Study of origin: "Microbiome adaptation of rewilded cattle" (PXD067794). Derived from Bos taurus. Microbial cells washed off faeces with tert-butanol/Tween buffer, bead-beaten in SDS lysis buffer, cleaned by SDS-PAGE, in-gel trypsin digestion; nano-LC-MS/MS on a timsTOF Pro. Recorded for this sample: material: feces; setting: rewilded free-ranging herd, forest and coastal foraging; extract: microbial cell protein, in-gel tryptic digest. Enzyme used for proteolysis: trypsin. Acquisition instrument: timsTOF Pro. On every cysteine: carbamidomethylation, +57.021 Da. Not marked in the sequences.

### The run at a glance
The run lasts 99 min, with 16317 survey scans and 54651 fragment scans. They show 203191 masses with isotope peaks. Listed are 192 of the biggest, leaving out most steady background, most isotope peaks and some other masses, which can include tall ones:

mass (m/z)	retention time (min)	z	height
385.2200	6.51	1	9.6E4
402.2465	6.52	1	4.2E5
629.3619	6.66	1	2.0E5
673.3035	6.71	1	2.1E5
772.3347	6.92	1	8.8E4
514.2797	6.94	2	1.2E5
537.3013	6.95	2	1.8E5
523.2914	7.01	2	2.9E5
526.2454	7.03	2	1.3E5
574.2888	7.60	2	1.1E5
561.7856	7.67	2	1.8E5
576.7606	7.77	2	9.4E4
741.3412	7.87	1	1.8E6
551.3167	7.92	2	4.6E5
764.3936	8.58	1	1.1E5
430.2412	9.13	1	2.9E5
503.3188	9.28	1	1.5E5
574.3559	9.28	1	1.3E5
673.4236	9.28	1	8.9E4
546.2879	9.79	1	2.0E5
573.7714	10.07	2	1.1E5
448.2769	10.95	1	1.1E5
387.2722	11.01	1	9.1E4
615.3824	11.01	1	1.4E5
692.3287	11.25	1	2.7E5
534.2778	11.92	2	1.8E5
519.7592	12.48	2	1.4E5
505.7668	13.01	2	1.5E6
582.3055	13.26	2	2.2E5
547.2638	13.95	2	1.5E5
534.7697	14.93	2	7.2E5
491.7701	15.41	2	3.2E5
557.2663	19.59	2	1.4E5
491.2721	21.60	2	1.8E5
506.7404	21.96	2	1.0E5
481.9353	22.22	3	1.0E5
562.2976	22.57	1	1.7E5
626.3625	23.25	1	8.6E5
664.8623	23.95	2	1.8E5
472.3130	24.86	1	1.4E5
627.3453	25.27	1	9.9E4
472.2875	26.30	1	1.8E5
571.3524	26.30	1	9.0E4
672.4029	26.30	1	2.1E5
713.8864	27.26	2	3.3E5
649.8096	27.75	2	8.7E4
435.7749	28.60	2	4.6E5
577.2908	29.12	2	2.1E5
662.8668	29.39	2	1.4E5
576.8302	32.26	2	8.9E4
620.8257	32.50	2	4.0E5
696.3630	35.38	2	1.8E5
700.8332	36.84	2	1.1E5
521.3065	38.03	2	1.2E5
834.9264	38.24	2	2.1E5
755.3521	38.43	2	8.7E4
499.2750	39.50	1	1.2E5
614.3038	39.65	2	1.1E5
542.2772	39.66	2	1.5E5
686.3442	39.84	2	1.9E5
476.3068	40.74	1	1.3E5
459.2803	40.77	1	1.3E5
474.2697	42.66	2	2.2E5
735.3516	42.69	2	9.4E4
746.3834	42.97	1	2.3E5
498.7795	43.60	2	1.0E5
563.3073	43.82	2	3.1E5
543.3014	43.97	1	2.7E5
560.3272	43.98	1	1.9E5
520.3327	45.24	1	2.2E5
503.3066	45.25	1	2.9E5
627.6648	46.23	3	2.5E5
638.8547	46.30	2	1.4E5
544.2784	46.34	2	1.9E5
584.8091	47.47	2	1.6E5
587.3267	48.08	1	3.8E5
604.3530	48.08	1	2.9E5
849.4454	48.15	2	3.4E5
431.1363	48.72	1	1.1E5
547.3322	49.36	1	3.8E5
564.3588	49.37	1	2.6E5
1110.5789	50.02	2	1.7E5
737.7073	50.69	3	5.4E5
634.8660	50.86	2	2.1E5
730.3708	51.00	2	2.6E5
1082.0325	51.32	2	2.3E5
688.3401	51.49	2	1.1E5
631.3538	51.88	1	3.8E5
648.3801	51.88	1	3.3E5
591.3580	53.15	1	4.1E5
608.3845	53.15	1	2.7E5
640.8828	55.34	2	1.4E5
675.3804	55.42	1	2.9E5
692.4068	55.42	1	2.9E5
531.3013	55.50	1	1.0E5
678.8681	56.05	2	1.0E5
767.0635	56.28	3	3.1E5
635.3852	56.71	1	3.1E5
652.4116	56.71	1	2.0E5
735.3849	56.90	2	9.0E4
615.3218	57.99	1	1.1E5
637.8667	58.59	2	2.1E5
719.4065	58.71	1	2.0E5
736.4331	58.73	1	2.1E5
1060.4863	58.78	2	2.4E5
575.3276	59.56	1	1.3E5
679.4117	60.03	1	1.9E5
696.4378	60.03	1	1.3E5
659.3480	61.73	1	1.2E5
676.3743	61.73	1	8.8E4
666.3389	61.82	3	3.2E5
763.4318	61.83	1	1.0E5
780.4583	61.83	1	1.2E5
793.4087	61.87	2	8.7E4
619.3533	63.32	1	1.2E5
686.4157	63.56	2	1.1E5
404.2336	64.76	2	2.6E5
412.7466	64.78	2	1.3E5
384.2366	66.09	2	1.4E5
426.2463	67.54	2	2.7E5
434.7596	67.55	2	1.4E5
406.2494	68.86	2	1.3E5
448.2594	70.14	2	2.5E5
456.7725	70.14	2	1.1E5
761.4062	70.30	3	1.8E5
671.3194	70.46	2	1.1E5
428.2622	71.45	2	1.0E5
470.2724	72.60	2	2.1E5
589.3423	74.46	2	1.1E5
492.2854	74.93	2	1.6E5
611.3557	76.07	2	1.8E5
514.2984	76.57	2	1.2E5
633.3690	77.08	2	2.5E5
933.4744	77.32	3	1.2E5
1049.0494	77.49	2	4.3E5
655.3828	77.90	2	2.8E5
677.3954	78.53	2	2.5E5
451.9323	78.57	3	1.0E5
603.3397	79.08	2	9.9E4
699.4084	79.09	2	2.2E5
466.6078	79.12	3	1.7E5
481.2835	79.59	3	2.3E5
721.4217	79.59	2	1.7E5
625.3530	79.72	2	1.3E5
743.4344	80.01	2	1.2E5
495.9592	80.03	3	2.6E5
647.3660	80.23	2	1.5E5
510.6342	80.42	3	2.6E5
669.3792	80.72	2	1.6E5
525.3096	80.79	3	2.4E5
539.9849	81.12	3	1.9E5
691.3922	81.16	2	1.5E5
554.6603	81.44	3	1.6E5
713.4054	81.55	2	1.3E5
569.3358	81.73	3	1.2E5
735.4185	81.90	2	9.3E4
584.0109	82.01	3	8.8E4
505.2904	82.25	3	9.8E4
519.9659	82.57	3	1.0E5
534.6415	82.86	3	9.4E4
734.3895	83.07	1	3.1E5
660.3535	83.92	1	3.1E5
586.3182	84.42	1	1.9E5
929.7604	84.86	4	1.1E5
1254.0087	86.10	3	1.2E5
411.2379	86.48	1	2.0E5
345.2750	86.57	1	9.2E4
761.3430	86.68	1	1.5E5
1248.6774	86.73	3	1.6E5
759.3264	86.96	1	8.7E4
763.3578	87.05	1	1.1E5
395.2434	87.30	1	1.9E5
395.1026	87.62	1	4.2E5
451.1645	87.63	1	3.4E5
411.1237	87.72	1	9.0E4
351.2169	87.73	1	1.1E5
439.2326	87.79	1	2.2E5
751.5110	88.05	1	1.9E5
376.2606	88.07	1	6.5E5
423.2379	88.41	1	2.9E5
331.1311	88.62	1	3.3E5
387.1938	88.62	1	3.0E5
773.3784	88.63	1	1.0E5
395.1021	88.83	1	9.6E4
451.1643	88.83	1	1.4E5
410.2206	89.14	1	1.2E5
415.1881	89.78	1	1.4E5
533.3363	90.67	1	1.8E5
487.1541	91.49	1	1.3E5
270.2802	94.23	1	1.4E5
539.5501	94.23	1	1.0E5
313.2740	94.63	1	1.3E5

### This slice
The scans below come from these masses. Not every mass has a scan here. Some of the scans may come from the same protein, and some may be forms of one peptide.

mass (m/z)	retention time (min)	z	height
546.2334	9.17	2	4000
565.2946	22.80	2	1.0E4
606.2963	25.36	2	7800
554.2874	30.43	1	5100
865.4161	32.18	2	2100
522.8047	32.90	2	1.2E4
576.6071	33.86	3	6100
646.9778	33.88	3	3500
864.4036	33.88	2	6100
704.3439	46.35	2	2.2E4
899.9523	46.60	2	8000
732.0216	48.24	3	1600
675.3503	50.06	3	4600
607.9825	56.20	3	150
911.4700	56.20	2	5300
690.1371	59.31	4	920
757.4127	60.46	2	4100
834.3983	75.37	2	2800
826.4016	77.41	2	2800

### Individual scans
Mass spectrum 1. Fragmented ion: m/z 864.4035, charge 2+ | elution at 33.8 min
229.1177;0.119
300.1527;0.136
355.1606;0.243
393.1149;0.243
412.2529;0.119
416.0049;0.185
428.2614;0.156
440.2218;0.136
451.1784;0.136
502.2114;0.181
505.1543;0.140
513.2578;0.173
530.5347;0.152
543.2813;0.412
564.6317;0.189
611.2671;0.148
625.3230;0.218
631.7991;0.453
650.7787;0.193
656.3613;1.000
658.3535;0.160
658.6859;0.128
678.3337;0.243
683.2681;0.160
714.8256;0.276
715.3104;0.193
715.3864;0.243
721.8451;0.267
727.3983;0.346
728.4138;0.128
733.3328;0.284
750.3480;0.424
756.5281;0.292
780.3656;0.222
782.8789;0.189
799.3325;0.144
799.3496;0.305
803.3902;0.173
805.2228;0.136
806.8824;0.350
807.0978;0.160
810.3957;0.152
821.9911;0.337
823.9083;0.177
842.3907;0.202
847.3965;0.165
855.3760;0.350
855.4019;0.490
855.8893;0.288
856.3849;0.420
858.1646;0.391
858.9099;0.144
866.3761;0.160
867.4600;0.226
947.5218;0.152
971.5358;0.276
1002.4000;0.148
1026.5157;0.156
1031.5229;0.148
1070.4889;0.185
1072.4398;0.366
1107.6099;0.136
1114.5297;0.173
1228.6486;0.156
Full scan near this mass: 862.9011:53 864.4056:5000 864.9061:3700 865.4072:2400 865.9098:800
Proposed peptide: DLAKDIASDTSGDYEK
Estimated probability: 0.99
Source protein: Annexin A1 (ANXA1, P46193)
Labelled peaks:
229.12  b2
300.15  b3
543.28  b5
611.27  y5
650.78  y12²⁺
656.36  b6
714.83  y13²⁺
727.40  b7
750.35  y14²⁺
799.35  y7
806.88  y15²⁺
855.40  parent-H2O²⁺
855.89  parent-NH3²⁺
856.38  parent-NH3²⁺ M+1
1072.44  y10

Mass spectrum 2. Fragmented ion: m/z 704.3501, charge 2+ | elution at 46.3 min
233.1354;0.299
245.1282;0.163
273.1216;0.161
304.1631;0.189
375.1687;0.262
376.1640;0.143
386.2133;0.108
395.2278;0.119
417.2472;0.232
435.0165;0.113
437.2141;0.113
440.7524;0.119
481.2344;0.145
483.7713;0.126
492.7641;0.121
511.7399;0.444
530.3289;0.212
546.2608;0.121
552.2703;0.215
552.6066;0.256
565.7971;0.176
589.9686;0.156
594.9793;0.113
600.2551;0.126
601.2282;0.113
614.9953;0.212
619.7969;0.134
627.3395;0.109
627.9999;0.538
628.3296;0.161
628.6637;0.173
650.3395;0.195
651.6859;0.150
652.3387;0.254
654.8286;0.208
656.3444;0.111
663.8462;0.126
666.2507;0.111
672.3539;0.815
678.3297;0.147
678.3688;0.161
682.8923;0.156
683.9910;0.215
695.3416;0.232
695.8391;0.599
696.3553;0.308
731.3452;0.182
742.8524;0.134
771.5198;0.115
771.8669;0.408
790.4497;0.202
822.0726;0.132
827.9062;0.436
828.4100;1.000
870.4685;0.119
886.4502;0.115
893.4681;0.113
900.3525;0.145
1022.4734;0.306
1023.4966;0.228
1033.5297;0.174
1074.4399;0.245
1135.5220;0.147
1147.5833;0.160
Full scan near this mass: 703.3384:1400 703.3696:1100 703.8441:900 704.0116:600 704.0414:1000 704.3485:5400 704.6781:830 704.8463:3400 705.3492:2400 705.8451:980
Proposed peptide: M(ox)INDQLM(ox)LLER
Estimated probability: 0.99
Source protein: Aminopeptidase NAALADL1 (NAALADL1, A6QPB7)
Labelled peaks:
233.14  a2
304.16  y2
375.17  b3
417.25  y3
530.33  y4
600.26  b5-H2O
601.23  b5-NH3
672.35  parent-CH4SO²⁺
695.34  parent-H2O²⁺
695.84  parent-NH3²⁺
731.35  b6
790.45  y6
1033.53  y8
1147.58  y9

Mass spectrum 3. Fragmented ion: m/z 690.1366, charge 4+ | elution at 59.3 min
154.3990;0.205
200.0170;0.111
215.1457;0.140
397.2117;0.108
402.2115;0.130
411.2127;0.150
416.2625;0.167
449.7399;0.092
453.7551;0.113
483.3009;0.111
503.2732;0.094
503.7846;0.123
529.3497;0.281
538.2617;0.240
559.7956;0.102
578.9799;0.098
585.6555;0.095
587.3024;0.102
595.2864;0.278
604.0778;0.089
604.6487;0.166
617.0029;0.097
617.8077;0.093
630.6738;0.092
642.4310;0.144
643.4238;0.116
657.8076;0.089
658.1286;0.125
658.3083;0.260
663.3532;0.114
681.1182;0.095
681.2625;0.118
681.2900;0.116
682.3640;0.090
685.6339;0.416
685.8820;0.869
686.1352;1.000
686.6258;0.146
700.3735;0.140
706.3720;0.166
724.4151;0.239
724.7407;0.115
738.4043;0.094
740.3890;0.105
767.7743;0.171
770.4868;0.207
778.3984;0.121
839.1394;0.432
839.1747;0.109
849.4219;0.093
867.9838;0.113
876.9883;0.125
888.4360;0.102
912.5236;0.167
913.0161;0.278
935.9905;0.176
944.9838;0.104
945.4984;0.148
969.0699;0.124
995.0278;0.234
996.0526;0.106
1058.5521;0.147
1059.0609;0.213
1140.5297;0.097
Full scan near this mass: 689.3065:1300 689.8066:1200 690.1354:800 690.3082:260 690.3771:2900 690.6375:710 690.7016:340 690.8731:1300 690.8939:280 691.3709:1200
Proposed peptide: ELSKEPHLATTPRDEALVQLLLQR
Estimated probability: 0.90
Source protein: Aminopeptidase NAALADL1 (NAALADL1, A6QPB7)
Labelled peaks:
402.21  b7-H2O²⁺
411.21  b7²⁺
416.26  y3
503.27  b9²⁺
529.35  y4
587.30  b5
642.43  y5
663.35  b18³⁺
685.63  parent-H2O⁴⁺
685.88  parent-NH3⁴⁺
686.14  parent-NH3⁴⁺ M+1
724.42  y19³⁺
770.49  y6
839.14  y22³⁺
867.98  y15-H2O²⁺
876.99  y15²⁺
888.44  b16²⁺
912.52  y16²⁺
935.99  b17-H2O²⁺
944.98  b17²⁺
969.07  y17²⁺
1058.55  b19²⁺
1059.06  b19²⁺ M+1

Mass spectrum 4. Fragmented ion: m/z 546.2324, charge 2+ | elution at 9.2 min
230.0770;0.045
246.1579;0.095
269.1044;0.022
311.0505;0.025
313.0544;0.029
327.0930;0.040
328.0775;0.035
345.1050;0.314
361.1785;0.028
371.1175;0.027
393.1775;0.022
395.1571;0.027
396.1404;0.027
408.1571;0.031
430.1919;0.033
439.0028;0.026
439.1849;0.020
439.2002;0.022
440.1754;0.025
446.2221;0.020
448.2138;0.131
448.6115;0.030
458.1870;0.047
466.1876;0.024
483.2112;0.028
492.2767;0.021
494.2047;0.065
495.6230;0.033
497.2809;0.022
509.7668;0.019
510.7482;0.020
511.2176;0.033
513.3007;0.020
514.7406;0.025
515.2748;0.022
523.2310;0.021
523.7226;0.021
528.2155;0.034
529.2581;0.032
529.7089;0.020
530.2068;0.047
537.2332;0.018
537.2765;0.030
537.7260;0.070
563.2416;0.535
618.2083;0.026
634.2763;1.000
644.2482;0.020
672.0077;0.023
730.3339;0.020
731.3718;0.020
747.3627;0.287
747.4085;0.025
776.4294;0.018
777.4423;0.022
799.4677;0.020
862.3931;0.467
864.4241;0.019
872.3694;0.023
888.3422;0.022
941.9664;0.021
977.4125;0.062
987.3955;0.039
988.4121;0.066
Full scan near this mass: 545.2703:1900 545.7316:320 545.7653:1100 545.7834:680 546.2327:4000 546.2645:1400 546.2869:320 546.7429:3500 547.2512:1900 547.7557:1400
Proposed peptide: NDDLADSDAR
Estimated probability: 0.99
Source protein: Annexin A1 (ANXA1, P46193)
Labelled peaks:
230.08  b2
246.16  y2
327.09  b3-H2O
328.08  b3-NH3
345.11  b3
361.18  y3
430.19  a4
440.18  b4-H2O
448.21  y4
458.19  b4
511.22  b5-H2O
537.23  parent-H2O²⁺
537.73  parent-NH3²⁺
563.24  y5
634.28  y6
644.25  b6
730.33  y7-NH3
747.36  y7
862.39  y8
977.41  y9

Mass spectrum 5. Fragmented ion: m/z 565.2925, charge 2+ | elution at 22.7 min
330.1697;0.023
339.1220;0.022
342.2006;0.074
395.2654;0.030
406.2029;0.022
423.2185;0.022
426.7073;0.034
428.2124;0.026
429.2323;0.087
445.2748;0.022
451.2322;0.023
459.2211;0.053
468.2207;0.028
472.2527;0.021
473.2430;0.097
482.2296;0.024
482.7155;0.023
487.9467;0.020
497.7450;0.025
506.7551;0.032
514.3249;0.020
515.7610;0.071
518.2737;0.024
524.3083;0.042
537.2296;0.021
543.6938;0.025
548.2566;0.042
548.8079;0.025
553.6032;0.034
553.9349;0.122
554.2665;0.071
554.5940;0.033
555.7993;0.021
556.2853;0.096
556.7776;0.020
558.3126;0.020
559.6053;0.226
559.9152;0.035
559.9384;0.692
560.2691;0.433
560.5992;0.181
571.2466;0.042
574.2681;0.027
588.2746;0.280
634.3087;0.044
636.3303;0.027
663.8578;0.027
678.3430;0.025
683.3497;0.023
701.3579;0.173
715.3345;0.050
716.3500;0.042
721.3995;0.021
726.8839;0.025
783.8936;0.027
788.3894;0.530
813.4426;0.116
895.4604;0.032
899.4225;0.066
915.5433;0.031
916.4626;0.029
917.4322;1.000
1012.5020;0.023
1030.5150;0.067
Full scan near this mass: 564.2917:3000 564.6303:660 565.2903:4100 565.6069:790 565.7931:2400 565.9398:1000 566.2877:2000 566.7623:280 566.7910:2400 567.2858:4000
Proposed peptide: VLESLDRPNS
Estimated probability: 0.99
Source protein: BRI3 binding protein (BRI3BP, F6QPX6)
Labelled peaks:
342.20  b3
429.23  b4
459.22  y8²⁺
472.25  int. SLDR
473.24  y4
506.76  y9-H2O²⁺
515.76  y9²⁺
524.31  b5-H2O
556.29  parent-H2O²⁺
556.78  parent-NH3²⁺
571.25  y5-NH3
588.27  y5
683.35  y6-H2O
701.36  y6
788.39  y7
813.44  b7
899.42  y8-H2O
917.43  y8
1012.50  y9-H2O
1030.52  y9

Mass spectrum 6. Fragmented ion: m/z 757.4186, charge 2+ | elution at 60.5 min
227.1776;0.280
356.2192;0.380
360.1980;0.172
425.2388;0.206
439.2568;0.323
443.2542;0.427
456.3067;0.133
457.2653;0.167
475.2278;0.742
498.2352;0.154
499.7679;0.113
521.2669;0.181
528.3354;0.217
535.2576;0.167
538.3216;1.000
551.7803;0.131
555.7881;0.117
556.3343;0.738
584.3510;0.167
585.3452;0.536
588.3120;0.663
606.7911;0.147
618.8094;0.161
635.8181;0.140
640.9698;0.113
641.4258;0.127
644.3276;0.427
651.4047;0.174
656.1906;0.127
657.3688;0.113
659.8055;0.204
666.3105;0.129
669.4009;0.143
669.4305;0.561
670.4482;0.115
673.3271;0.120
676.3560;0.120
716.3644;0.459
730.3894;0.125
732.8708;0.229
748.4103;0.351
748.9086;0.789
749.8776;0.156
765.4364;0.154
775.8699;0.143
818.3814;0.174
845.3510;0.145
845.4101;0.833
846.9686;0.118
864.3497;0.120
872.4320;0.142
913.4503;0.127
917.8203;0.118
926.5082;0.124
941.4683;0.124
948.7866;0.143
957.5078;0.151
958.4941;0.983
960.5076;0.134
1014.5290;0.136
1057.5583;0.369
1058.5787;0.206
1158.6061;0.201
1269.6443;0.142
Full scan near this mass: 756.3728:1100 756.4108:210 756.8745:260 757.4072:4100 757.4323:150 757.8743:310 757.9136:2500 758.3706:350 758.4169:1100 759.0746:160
Proposed peptide: ILETVIEQLDANR
Estimated probability: 0.99
Source protein: Aminopeptidase NAALADL1 (NAALADL1, A6QPB7)
Labelled peaks:
227.18  b2
356.22  b3
360.20  y3
439.26  b4-H2O
457.27  b4
475.23  y4
528.34  a5
538.32  b5-H2O
556.33  b5
588.31  y5
635.82  y11-NH3²⁺
641.43  a6
644.33  y11²⁺
651.40  b6-H2O
669.43  b6
716.36  y6
748.41  parent-H2O²⁺
748.91  parent-NH3²⁺
845.41  y7
926.51  b8
941.47  y8-NH3
958.49  y8
1057.56  y9
1158.61  y10
1269.64  y11-H2O

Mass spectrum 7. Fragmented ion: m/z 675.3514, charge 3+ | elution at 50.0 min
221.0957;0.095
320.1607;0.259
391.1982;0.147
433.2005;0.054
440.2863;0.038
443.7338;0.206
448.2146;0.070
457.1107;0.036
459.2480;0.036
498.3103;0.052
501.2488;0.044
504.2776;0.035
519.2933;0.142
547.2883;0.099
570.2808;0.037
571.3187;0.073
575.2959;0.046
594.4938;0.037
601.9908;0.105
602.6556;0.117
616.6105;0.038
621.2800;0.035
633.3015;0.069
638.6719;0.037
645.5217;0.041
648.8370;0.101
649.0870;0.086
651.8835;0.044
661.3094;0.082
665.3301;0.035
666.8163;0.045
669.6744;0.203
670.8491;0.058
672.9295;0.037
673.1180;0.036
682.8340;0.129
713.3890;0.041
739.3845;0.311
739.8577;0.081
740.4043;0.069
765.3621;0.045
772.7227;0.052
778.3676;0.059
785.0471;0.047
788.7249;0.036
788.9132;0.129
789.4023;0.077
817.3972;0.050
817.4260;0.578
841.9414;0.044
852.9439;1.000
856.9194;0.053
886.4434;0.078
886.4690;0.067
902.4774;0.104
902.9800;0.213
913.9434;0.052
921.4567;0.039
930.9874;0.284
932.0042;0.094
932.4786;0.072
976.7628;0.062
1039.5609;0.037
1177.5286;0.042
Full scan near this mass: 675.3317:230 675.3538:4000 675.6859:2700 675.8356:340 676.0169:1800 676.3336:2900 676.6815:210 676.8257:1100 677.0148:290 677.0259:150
Proposed peptide: YGVAGVLVYTDPKDINDGK
Estimated probability: 0.99
Source protein: Aminopeptidase NAALADL1 (NAALADL1, A6QPB7)
Labelled peaks:
221.10  b2
320.16  b3
391.20  b4
433.20  y4
443.73  y8²⁺
448.21  b5
501.25  y9²⁺
519.29  a6
547.29  b6
601.99  y17³⁺
633.30  y11²⁺
661.31  y6
669.67  parent-NH3³⁺
682.83  y12²⁺
739.38  y13²⁺
788.91  y14²⁺
789.40  y7
817.43  y15²⁺
852.94  y16²⁺
886.47  y8
902.48  y17²⁺
902.98  y17²⁺ M+1
930.99  y18²⁺

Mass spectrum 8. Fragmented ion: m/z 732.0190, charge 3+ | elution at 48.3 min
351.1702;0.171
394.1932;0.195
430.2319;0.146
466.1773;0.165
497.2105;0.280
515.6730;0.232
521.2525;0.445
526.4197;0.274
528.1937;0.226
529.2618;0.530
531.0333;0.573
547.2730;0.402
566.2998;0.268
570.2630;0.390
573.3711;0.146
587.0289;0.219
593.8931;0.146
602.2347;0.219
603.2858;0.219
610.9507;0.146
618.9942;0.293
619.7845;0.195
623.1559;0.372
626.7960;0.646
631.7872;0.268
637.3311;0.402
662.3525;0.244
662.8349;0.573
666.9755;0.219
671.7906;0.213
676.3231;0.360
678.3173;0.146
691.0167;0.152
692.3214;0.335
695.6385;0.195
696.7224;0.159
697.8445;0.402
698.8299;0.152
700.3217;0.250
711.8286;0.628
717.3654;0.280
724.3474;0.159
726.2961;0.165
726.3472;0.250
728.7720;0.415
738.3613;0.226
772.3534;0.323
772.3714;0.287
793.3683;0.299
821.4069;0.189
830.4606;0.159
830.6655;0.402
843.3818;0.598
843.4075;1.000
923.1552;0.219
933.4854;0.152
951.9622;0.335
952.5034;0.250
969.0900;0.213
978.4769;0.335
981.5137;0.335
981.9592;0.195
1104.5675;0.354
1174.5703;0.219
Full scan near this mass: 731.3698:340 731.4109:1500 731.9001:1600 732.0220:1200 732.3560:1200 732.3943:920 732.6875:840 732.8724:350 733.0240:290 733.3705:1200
Proposed peptide: AGYSDKVVIGM(ox)DVAASEFYR
Estimated probability: 0.90
Source protein: Alpha-enolase (ENO1, Q9XSJ4)
Labelled peaks:
351.17  y5²⁺
626.80  b12²⁺
676.32  b13²⁺
726.35  parent-NH3³⁺
738.36  b15-H2O²⁺
772.37  y6
843.41  y7
933.49  b9
951.96  y17²⁺

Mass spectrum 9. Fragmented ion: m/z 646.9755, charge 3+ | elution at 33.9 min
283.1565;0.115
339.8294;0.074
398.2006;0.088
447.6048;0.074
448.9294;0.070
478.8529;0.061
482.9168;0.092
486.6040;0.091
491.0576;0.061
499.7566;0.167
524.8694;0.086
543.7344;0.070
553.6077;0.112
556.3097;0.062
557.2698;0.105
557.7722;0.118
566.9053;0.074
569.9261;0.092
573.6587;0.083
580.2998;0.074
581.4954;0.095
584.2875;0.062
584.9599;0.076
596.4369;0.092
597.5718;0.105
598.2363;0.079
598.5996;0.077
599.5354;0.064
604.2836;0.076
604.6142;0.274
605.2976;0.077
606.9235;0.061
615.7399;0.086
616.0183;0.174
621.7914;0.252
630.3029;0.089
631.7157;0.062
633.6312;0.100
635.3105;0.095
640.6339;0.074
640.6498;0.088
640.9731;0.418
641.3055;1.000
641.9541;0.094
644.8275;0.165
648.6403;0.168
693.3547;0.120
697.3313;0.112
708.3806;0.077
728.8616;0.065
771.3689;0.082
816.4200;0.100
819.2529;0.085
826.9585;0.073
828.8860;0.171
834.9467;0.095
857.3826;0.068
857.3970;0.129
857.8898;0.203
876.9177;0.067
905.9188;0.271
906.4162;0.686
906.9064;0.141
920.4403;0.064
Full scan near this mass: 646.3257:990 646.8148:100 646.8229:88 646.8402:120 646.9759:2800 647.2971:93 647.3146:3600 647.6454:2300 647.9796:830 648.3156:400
Proposed peptide: DRTVP(ox)FCSTFAAFFTR
Estimated probability: 0.35
Also possible: something unlisted, probability 0.65
Source protein: Transketolase (TKT, A7Z014), if the peptide is right
Labelled peaks:
604.28  y10²⁺
640.97  parent-H2O³⁺
641.31  parent-NH3³⁺

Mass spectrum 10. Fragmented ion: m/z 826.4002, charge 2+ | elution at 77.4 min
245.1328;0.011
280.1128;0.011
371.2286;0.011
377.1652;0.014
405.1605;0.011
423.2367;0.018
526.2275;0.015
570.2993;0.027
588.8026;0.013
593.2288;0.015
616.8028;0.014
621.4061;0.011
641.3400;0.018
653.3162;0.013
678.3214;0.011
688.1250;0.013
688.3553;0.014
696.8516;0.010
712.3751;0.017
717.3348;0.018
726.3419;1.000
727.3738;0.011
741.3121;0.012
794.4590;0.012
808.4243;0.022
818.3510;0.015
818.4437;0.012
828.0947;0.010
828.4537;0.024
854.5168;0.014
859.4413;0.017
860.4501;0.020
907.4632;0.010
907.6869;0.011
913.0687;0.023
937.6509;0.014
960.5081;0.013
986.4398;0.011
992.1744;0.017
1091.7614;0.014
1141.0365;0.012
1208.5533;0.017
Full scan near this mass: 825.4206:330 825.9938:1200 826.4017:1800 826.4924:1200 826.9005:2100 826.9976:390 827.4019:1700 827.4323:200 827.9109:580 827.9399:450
Proposed peptide: TVPFCSTFAAFFTR
Estimated probability: 0.99
Source protein: Transketolase (TKT, A7Z014)
Labelled peaks:
405.16  int. PFC
423.24  y3
570.30  y4
641.34  y5
712.38  y6
717.33  y12-H2O²⁺
726.34  y12²⁺
859.44  y7
960.51  y8

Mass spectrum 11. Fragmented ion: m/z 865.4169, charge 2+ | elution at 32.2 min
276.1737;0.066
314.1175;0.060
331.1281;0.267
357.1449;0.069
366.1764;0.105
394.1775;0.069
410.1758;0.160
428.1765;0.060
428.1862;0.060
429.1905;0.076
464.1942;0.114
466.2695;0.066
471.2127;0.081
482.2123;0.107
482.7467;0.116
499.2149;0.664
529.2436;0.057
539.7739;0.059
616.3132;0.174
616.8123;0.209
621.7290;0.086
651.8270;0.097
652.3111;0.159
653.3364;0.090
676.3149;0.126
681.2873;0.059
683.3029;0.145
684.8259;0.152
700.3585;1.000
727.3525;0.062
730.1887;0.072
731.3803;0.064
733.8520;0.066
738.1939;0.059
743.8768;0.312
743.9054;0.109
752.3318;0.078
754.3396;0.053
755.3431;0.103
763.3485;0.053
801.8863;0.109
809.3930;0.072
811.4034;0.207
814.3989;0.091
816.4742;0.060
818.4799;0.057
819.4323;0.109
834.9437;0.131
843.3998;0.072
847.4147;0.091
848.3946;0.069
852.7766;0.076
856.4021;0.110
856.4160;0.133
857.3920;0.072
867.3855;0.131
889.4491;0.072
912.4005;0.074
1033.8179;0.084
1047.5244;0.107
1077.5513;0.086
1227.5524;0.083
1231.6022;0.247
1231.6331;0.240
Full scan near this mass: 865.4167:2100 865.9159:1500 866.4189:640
Proposed peptide: GADSPAPSASASQDLDLK
Estimated probability: 0.99
Source protein: Aminopeptidase NAALADL1 (NAALADL1, A6QPB7)
Labelled peaks:
331.13  b4
428.18  b5
499.21  b6
616.31  y12²⁺
616.81  y12²⁺ M+1
651.83  y13²⁺
683.30  b8
700.36  y14²⁺
731.38  y6
743.88  y15²⁺
754.34  b9
856.42  parent-H2O²⁺
889.45  y8
912.40  b11
1047.52  y10
1231.60  y12

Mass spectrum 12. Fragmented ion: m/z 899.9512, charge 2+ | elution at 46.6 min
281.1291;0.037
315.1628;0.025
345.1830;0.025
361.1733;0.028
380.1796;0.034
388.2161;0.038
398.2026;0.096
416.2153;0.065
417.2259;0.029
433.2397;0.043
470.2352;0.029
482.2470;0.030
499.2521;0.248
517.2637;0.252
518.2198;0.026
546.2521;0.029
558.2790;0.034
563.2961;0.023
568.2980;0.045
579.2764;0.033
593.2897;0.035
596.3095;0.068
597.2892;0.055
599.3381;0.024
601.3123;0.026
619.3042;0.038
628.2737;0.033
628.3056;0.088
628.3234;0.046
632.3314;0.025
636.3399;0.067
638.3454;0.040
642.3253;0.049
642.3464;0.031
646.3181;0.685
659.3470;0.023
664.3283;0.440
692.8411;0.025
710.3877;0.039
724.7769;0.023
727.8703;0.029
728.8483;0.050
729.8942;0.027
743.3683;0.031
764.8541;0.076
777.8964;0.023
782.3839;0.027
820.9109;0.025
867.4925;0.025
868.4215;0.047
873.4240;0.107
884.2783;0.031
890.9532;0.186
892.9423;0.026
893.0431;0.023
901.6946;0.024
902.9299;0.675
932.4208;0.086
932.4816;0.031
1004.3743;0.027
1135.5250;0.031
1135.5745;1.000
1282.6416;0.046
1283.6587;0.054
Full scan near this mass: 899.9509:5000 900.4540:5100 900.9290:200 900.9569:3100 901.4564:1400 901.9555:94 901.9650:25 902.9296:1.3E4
Proposed peptide: TGSVATFPGLSNAYSQAK
Estimated probability: 0.90
Source protein: Aminopeptidase NAALADL1 (NAALADL1, A6QPB7)
Labelled peaks:
345.18  b4
398.20  b5-H2O
416.22  b5
433.24  y4
482.25  y9-H2O²⁺
499.25  b6-H2O
517.26  b6
568.30  y11²⁺
579.28  y5-NH3
596.31  y5
636.34  a7
646.32  b7-H2O
664.33  b7
727.87  y14²⁺
743.37  b8-H2O
820.91  y16²⁺
868.42  y8
890.95  parent-H2O²⁺
1135.57  y11
1282.64  y12

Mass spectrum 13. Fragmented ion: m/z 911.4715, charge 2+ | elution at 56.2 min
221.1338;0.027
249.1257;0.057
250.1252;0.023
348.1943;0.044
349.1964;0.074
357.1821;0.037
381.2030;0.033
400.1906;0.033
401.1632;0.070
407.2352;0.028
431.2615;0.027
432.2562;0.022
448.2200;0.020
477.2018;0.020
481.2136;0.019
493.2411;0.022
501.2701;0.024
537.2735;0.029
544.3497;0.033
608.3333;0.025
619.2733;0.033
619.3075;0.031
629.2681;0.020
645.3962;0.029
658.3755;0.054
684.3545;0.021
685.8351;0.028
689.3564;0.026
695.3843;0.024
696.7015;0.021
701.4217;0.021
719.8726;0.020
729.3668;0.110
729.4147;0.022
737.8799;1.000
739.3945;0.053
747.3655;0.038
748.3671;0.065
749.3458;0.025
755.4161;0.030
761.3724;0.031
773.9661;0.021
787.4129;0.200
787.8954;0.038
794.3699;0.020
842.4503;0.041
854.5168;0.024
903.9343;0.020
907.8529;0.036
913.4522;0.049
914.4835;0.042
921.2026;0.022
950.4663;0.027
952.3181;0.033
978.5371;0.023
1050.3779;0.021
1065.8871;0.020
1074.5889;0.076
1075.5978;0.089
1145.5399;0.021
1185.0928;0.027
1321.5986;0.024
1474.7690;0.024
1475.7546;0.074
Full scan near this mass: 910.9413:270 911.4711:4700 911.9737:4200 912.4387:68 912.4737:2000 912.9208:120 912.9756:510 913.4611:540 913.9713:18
Proposed peptide: TFVPSSQPGQ(deam)FTLGNIK
Estimated probability: 0.95
Source protein: Lipocalin 2 (LCN2, E1B6Z6)
Labelled peaks:
249.13  b2
348.19  b3
431.26  y4
544.35  y5
619.31  b6
645.40  y6
689.36  y13²⁺
729.37  b7-H2O
737.88  y14²⁺
747.37  b7
787.41  y15²⁺
978.54  y9
1075.60  y10
1474.77  y14

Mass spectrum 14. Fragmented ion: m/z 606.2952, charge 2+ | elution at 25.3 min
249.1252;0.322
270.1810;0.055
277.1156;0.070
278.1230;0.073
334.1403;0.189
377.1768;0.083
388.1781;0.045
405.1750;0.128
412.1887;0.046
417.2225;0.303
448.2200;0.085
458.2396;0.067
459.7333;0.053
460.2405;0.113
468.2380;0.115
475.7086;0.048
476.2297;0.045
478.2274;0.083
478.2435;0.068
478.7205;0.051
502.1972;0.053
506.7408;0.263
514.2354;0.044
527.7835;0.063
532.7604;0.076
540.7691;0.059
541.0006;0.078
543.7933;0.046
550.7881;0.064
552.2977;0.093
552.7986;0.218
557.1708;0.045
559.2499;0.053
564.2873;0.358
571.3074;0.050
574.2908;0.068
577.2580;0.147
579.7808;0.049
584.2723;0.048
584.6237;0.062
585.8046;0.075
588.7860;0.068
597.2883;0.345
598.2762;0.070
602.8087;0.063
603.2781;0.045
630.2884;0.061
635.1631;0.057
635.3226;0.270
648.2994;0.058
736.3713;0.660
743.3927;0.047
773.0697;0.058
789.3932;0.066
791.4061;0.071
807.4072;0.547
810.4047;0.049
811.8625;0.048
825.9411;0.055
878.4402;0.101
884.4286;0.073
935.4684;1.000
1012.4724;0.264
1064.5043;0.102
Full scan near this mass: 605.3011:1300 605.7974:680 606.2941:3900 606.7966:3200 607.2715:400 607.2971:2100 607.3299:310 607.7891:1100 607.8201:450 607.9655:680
Proposed peptide: FEGAATAFNQR
Estimated probability: 0.99
Source protein: Aminopeptidase NAALADL1 (NAALADL1, A6QPB7)
Labelled peaks:
249.13  a2
277.12  b2
334.14  b3
405.18  b4
417.22  y3
459.73  y9-NH3²⁺
468.24  y9²⁺
532.76  y10²⁺
559.25  b6-H2O
564.29  y4
577.26  b6
597.29  parent-H2O²⁺
630.29  b7-H2O
635.32  y5
648.30  b7
736.37  y6
789.39  y7-H2O
807.41  y7
878.44  y8
935.47  y9
1064.50  y10

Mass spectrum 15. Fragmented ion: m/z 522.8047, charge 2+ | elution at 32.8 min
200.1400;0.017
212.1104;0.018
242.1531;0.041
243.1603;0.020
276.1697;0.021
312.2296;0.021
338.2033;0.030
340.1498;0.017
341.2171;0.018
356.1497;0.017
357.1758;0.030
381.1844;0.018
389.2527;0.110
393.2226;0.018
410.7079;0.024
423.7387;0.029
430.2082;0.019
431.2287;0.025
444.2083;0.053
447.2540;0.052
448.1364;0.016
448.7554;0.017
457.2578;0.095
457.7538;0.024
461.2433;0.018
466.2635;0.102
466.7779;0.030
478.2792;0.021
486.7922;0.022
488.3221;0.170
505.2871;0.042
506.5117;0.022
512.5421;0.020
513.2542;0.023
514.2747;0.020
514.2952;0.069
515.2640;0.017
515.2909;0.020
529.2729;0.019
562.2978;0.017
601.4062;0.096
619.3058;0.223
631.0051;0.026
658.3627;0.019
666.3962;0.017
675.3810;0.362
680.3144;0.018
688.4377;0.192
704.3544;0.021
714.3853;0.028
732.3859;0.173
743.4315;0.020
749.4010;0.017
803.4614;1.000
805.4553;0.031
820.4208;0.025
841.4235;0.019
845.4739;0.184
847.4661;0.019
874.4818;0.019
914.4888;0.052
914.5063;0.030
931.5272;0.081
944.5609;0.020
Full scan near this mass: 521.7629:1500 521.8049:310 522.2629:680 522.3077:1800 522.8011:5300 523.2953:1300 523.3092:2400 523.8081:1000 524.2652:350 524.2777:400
Proposed peptide: LQDSIVLTR
Estimated probability: 0.99
Source protein: Aminopeptidase NAALADL1 (NAALADL1, A6QPB7)
Labelled peaks:
242.15  b2
276.17  y2
340.15  b3-NH3
357.18  b3
389.25  y3
393.22  y7-H2O²⁺
444.21  b4
457.26  y8-H2O²⁺
457.75  y8-NH3²⁺
466.26  y8²⁺
488.32  y4
514.30  parent-NH3²⁺
601.41  y5
688.44  y6
803.46  y7
914.49  y8-NH3
931.53  y8

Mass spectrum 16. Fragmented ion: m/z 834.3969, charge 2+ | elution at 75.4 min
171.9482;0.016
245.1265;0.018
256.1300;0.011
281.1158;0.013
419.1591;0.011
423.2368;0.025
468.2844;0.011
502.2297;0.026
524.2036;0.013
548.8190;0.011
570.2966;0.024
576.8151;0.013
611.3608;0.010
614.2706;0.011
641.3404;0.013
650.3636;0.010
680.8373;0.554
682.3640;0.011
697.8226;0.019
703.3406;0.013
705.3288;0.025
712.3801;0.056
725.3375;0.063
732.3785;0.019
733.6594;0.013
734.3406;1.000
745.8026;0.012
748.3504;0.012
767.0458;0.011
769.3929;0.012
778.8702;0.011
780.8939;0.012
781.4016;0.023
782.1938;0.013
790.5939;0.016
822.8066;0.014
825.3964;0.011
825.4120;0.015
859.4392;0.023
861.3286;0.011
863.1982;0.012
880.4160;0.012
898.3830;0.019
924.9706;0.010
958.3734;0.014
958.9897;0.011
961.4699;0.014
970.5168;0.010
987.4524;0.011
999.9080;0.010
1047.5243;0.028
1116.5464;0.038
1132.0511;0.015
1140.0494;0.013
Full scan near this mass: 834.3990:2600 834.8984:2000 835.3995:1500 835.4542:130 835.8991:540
Against scan 10, this peptide measures about 15.99 Da heavier. The peaks in common include scan 10's y3, y4, y5, y6 and y7. Moved by the same mass, divided by the ion's charge: scan 10's y12²⁺ to 734.34.
Proposed peptide: TVP(ox)FCSTFAAFFTR
Estimated probability: 0.75
Also possible: something unlisted, probability 0.25
Source protein: Transketolase (TKT, A7Z014), if the peptide is right
Labelled peaks:
423.24  y3
570.30  y4
641.34  y5
712.38  y6
725.34  y12-H2O²⁺
734.34  y12²⁺
825.40  parent-H2O²⁺
859.44  y7
1047.52  y9

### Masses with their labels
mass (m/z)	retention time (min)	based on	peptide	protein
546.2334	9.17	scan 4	NDDLADSDAR	ANXA1
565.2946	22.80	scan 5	VLESLDRPNS	BRI3BP
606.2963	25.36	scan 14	FEGAATAFNQR	NAALADL1
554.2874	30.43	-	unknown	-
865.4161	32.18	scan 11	GADSPAPSASASQDLDLK	NAALADL1
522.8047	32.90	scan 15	LQDSIVLTR	NAALADL1
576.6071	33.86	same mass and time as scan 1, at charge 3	DLAKDIASDTSGDYEK	ANXA1
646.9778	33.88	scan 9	DRTVP(ox)FCSTFAAFFTR (only a guess)	TKT, if the peptide is right
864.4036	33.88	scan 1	DLAKDIASDTSGDYEK	ANXA1
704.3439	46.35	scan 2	M(ox)INDQLM(ox)LLER	NAALADL1
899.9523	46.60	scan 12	TGSVATFPGLSNAYSQAK	NAALADL1
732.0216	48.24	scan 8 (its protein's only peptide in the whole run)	AGYSDKVVIGM(ox)DVAASEFYR	ENO1 (rests on one peptide)
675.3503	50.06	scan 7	YGVAGVLVYTDPKDINDGK	NAALADL1
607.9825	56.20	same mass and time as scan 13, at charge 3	TFVPSSQPGQ(deam)FTLGNIK	LCN2
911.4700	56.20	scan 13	TFVPSSQPGQ(deam)FTLGNIK	LCN2
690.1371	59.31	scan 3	ELSKEPHLATTPRDEALVQLLLQR	NAALADL1
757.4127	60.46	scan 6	ILETVIEQLDANR	NAALADL1
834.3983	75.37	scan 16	TVP(ox)FCSTFAAFFTR (uncertain)	TKT, if the peptide is right
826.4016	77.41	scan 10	TVPFCSTFAAFFTR	TKT

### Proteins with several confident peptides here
- Scans 1 and 4: 2 peptides of Annexin A1 (ANXA1, P46193). These scans cover residues 163-178 and 195-204 of its 346 residues.
- Scans 2, 3, 6, 7, 11, 12, 14 and 15: 8 peptides of Aminopeptidase NAALADL1 (NAALADL1, A6QPB7). These scans cover residues 31-61, 68-91, 189-197, 213-231, 632-642, 658-668 and 691-708 of its 744 residues.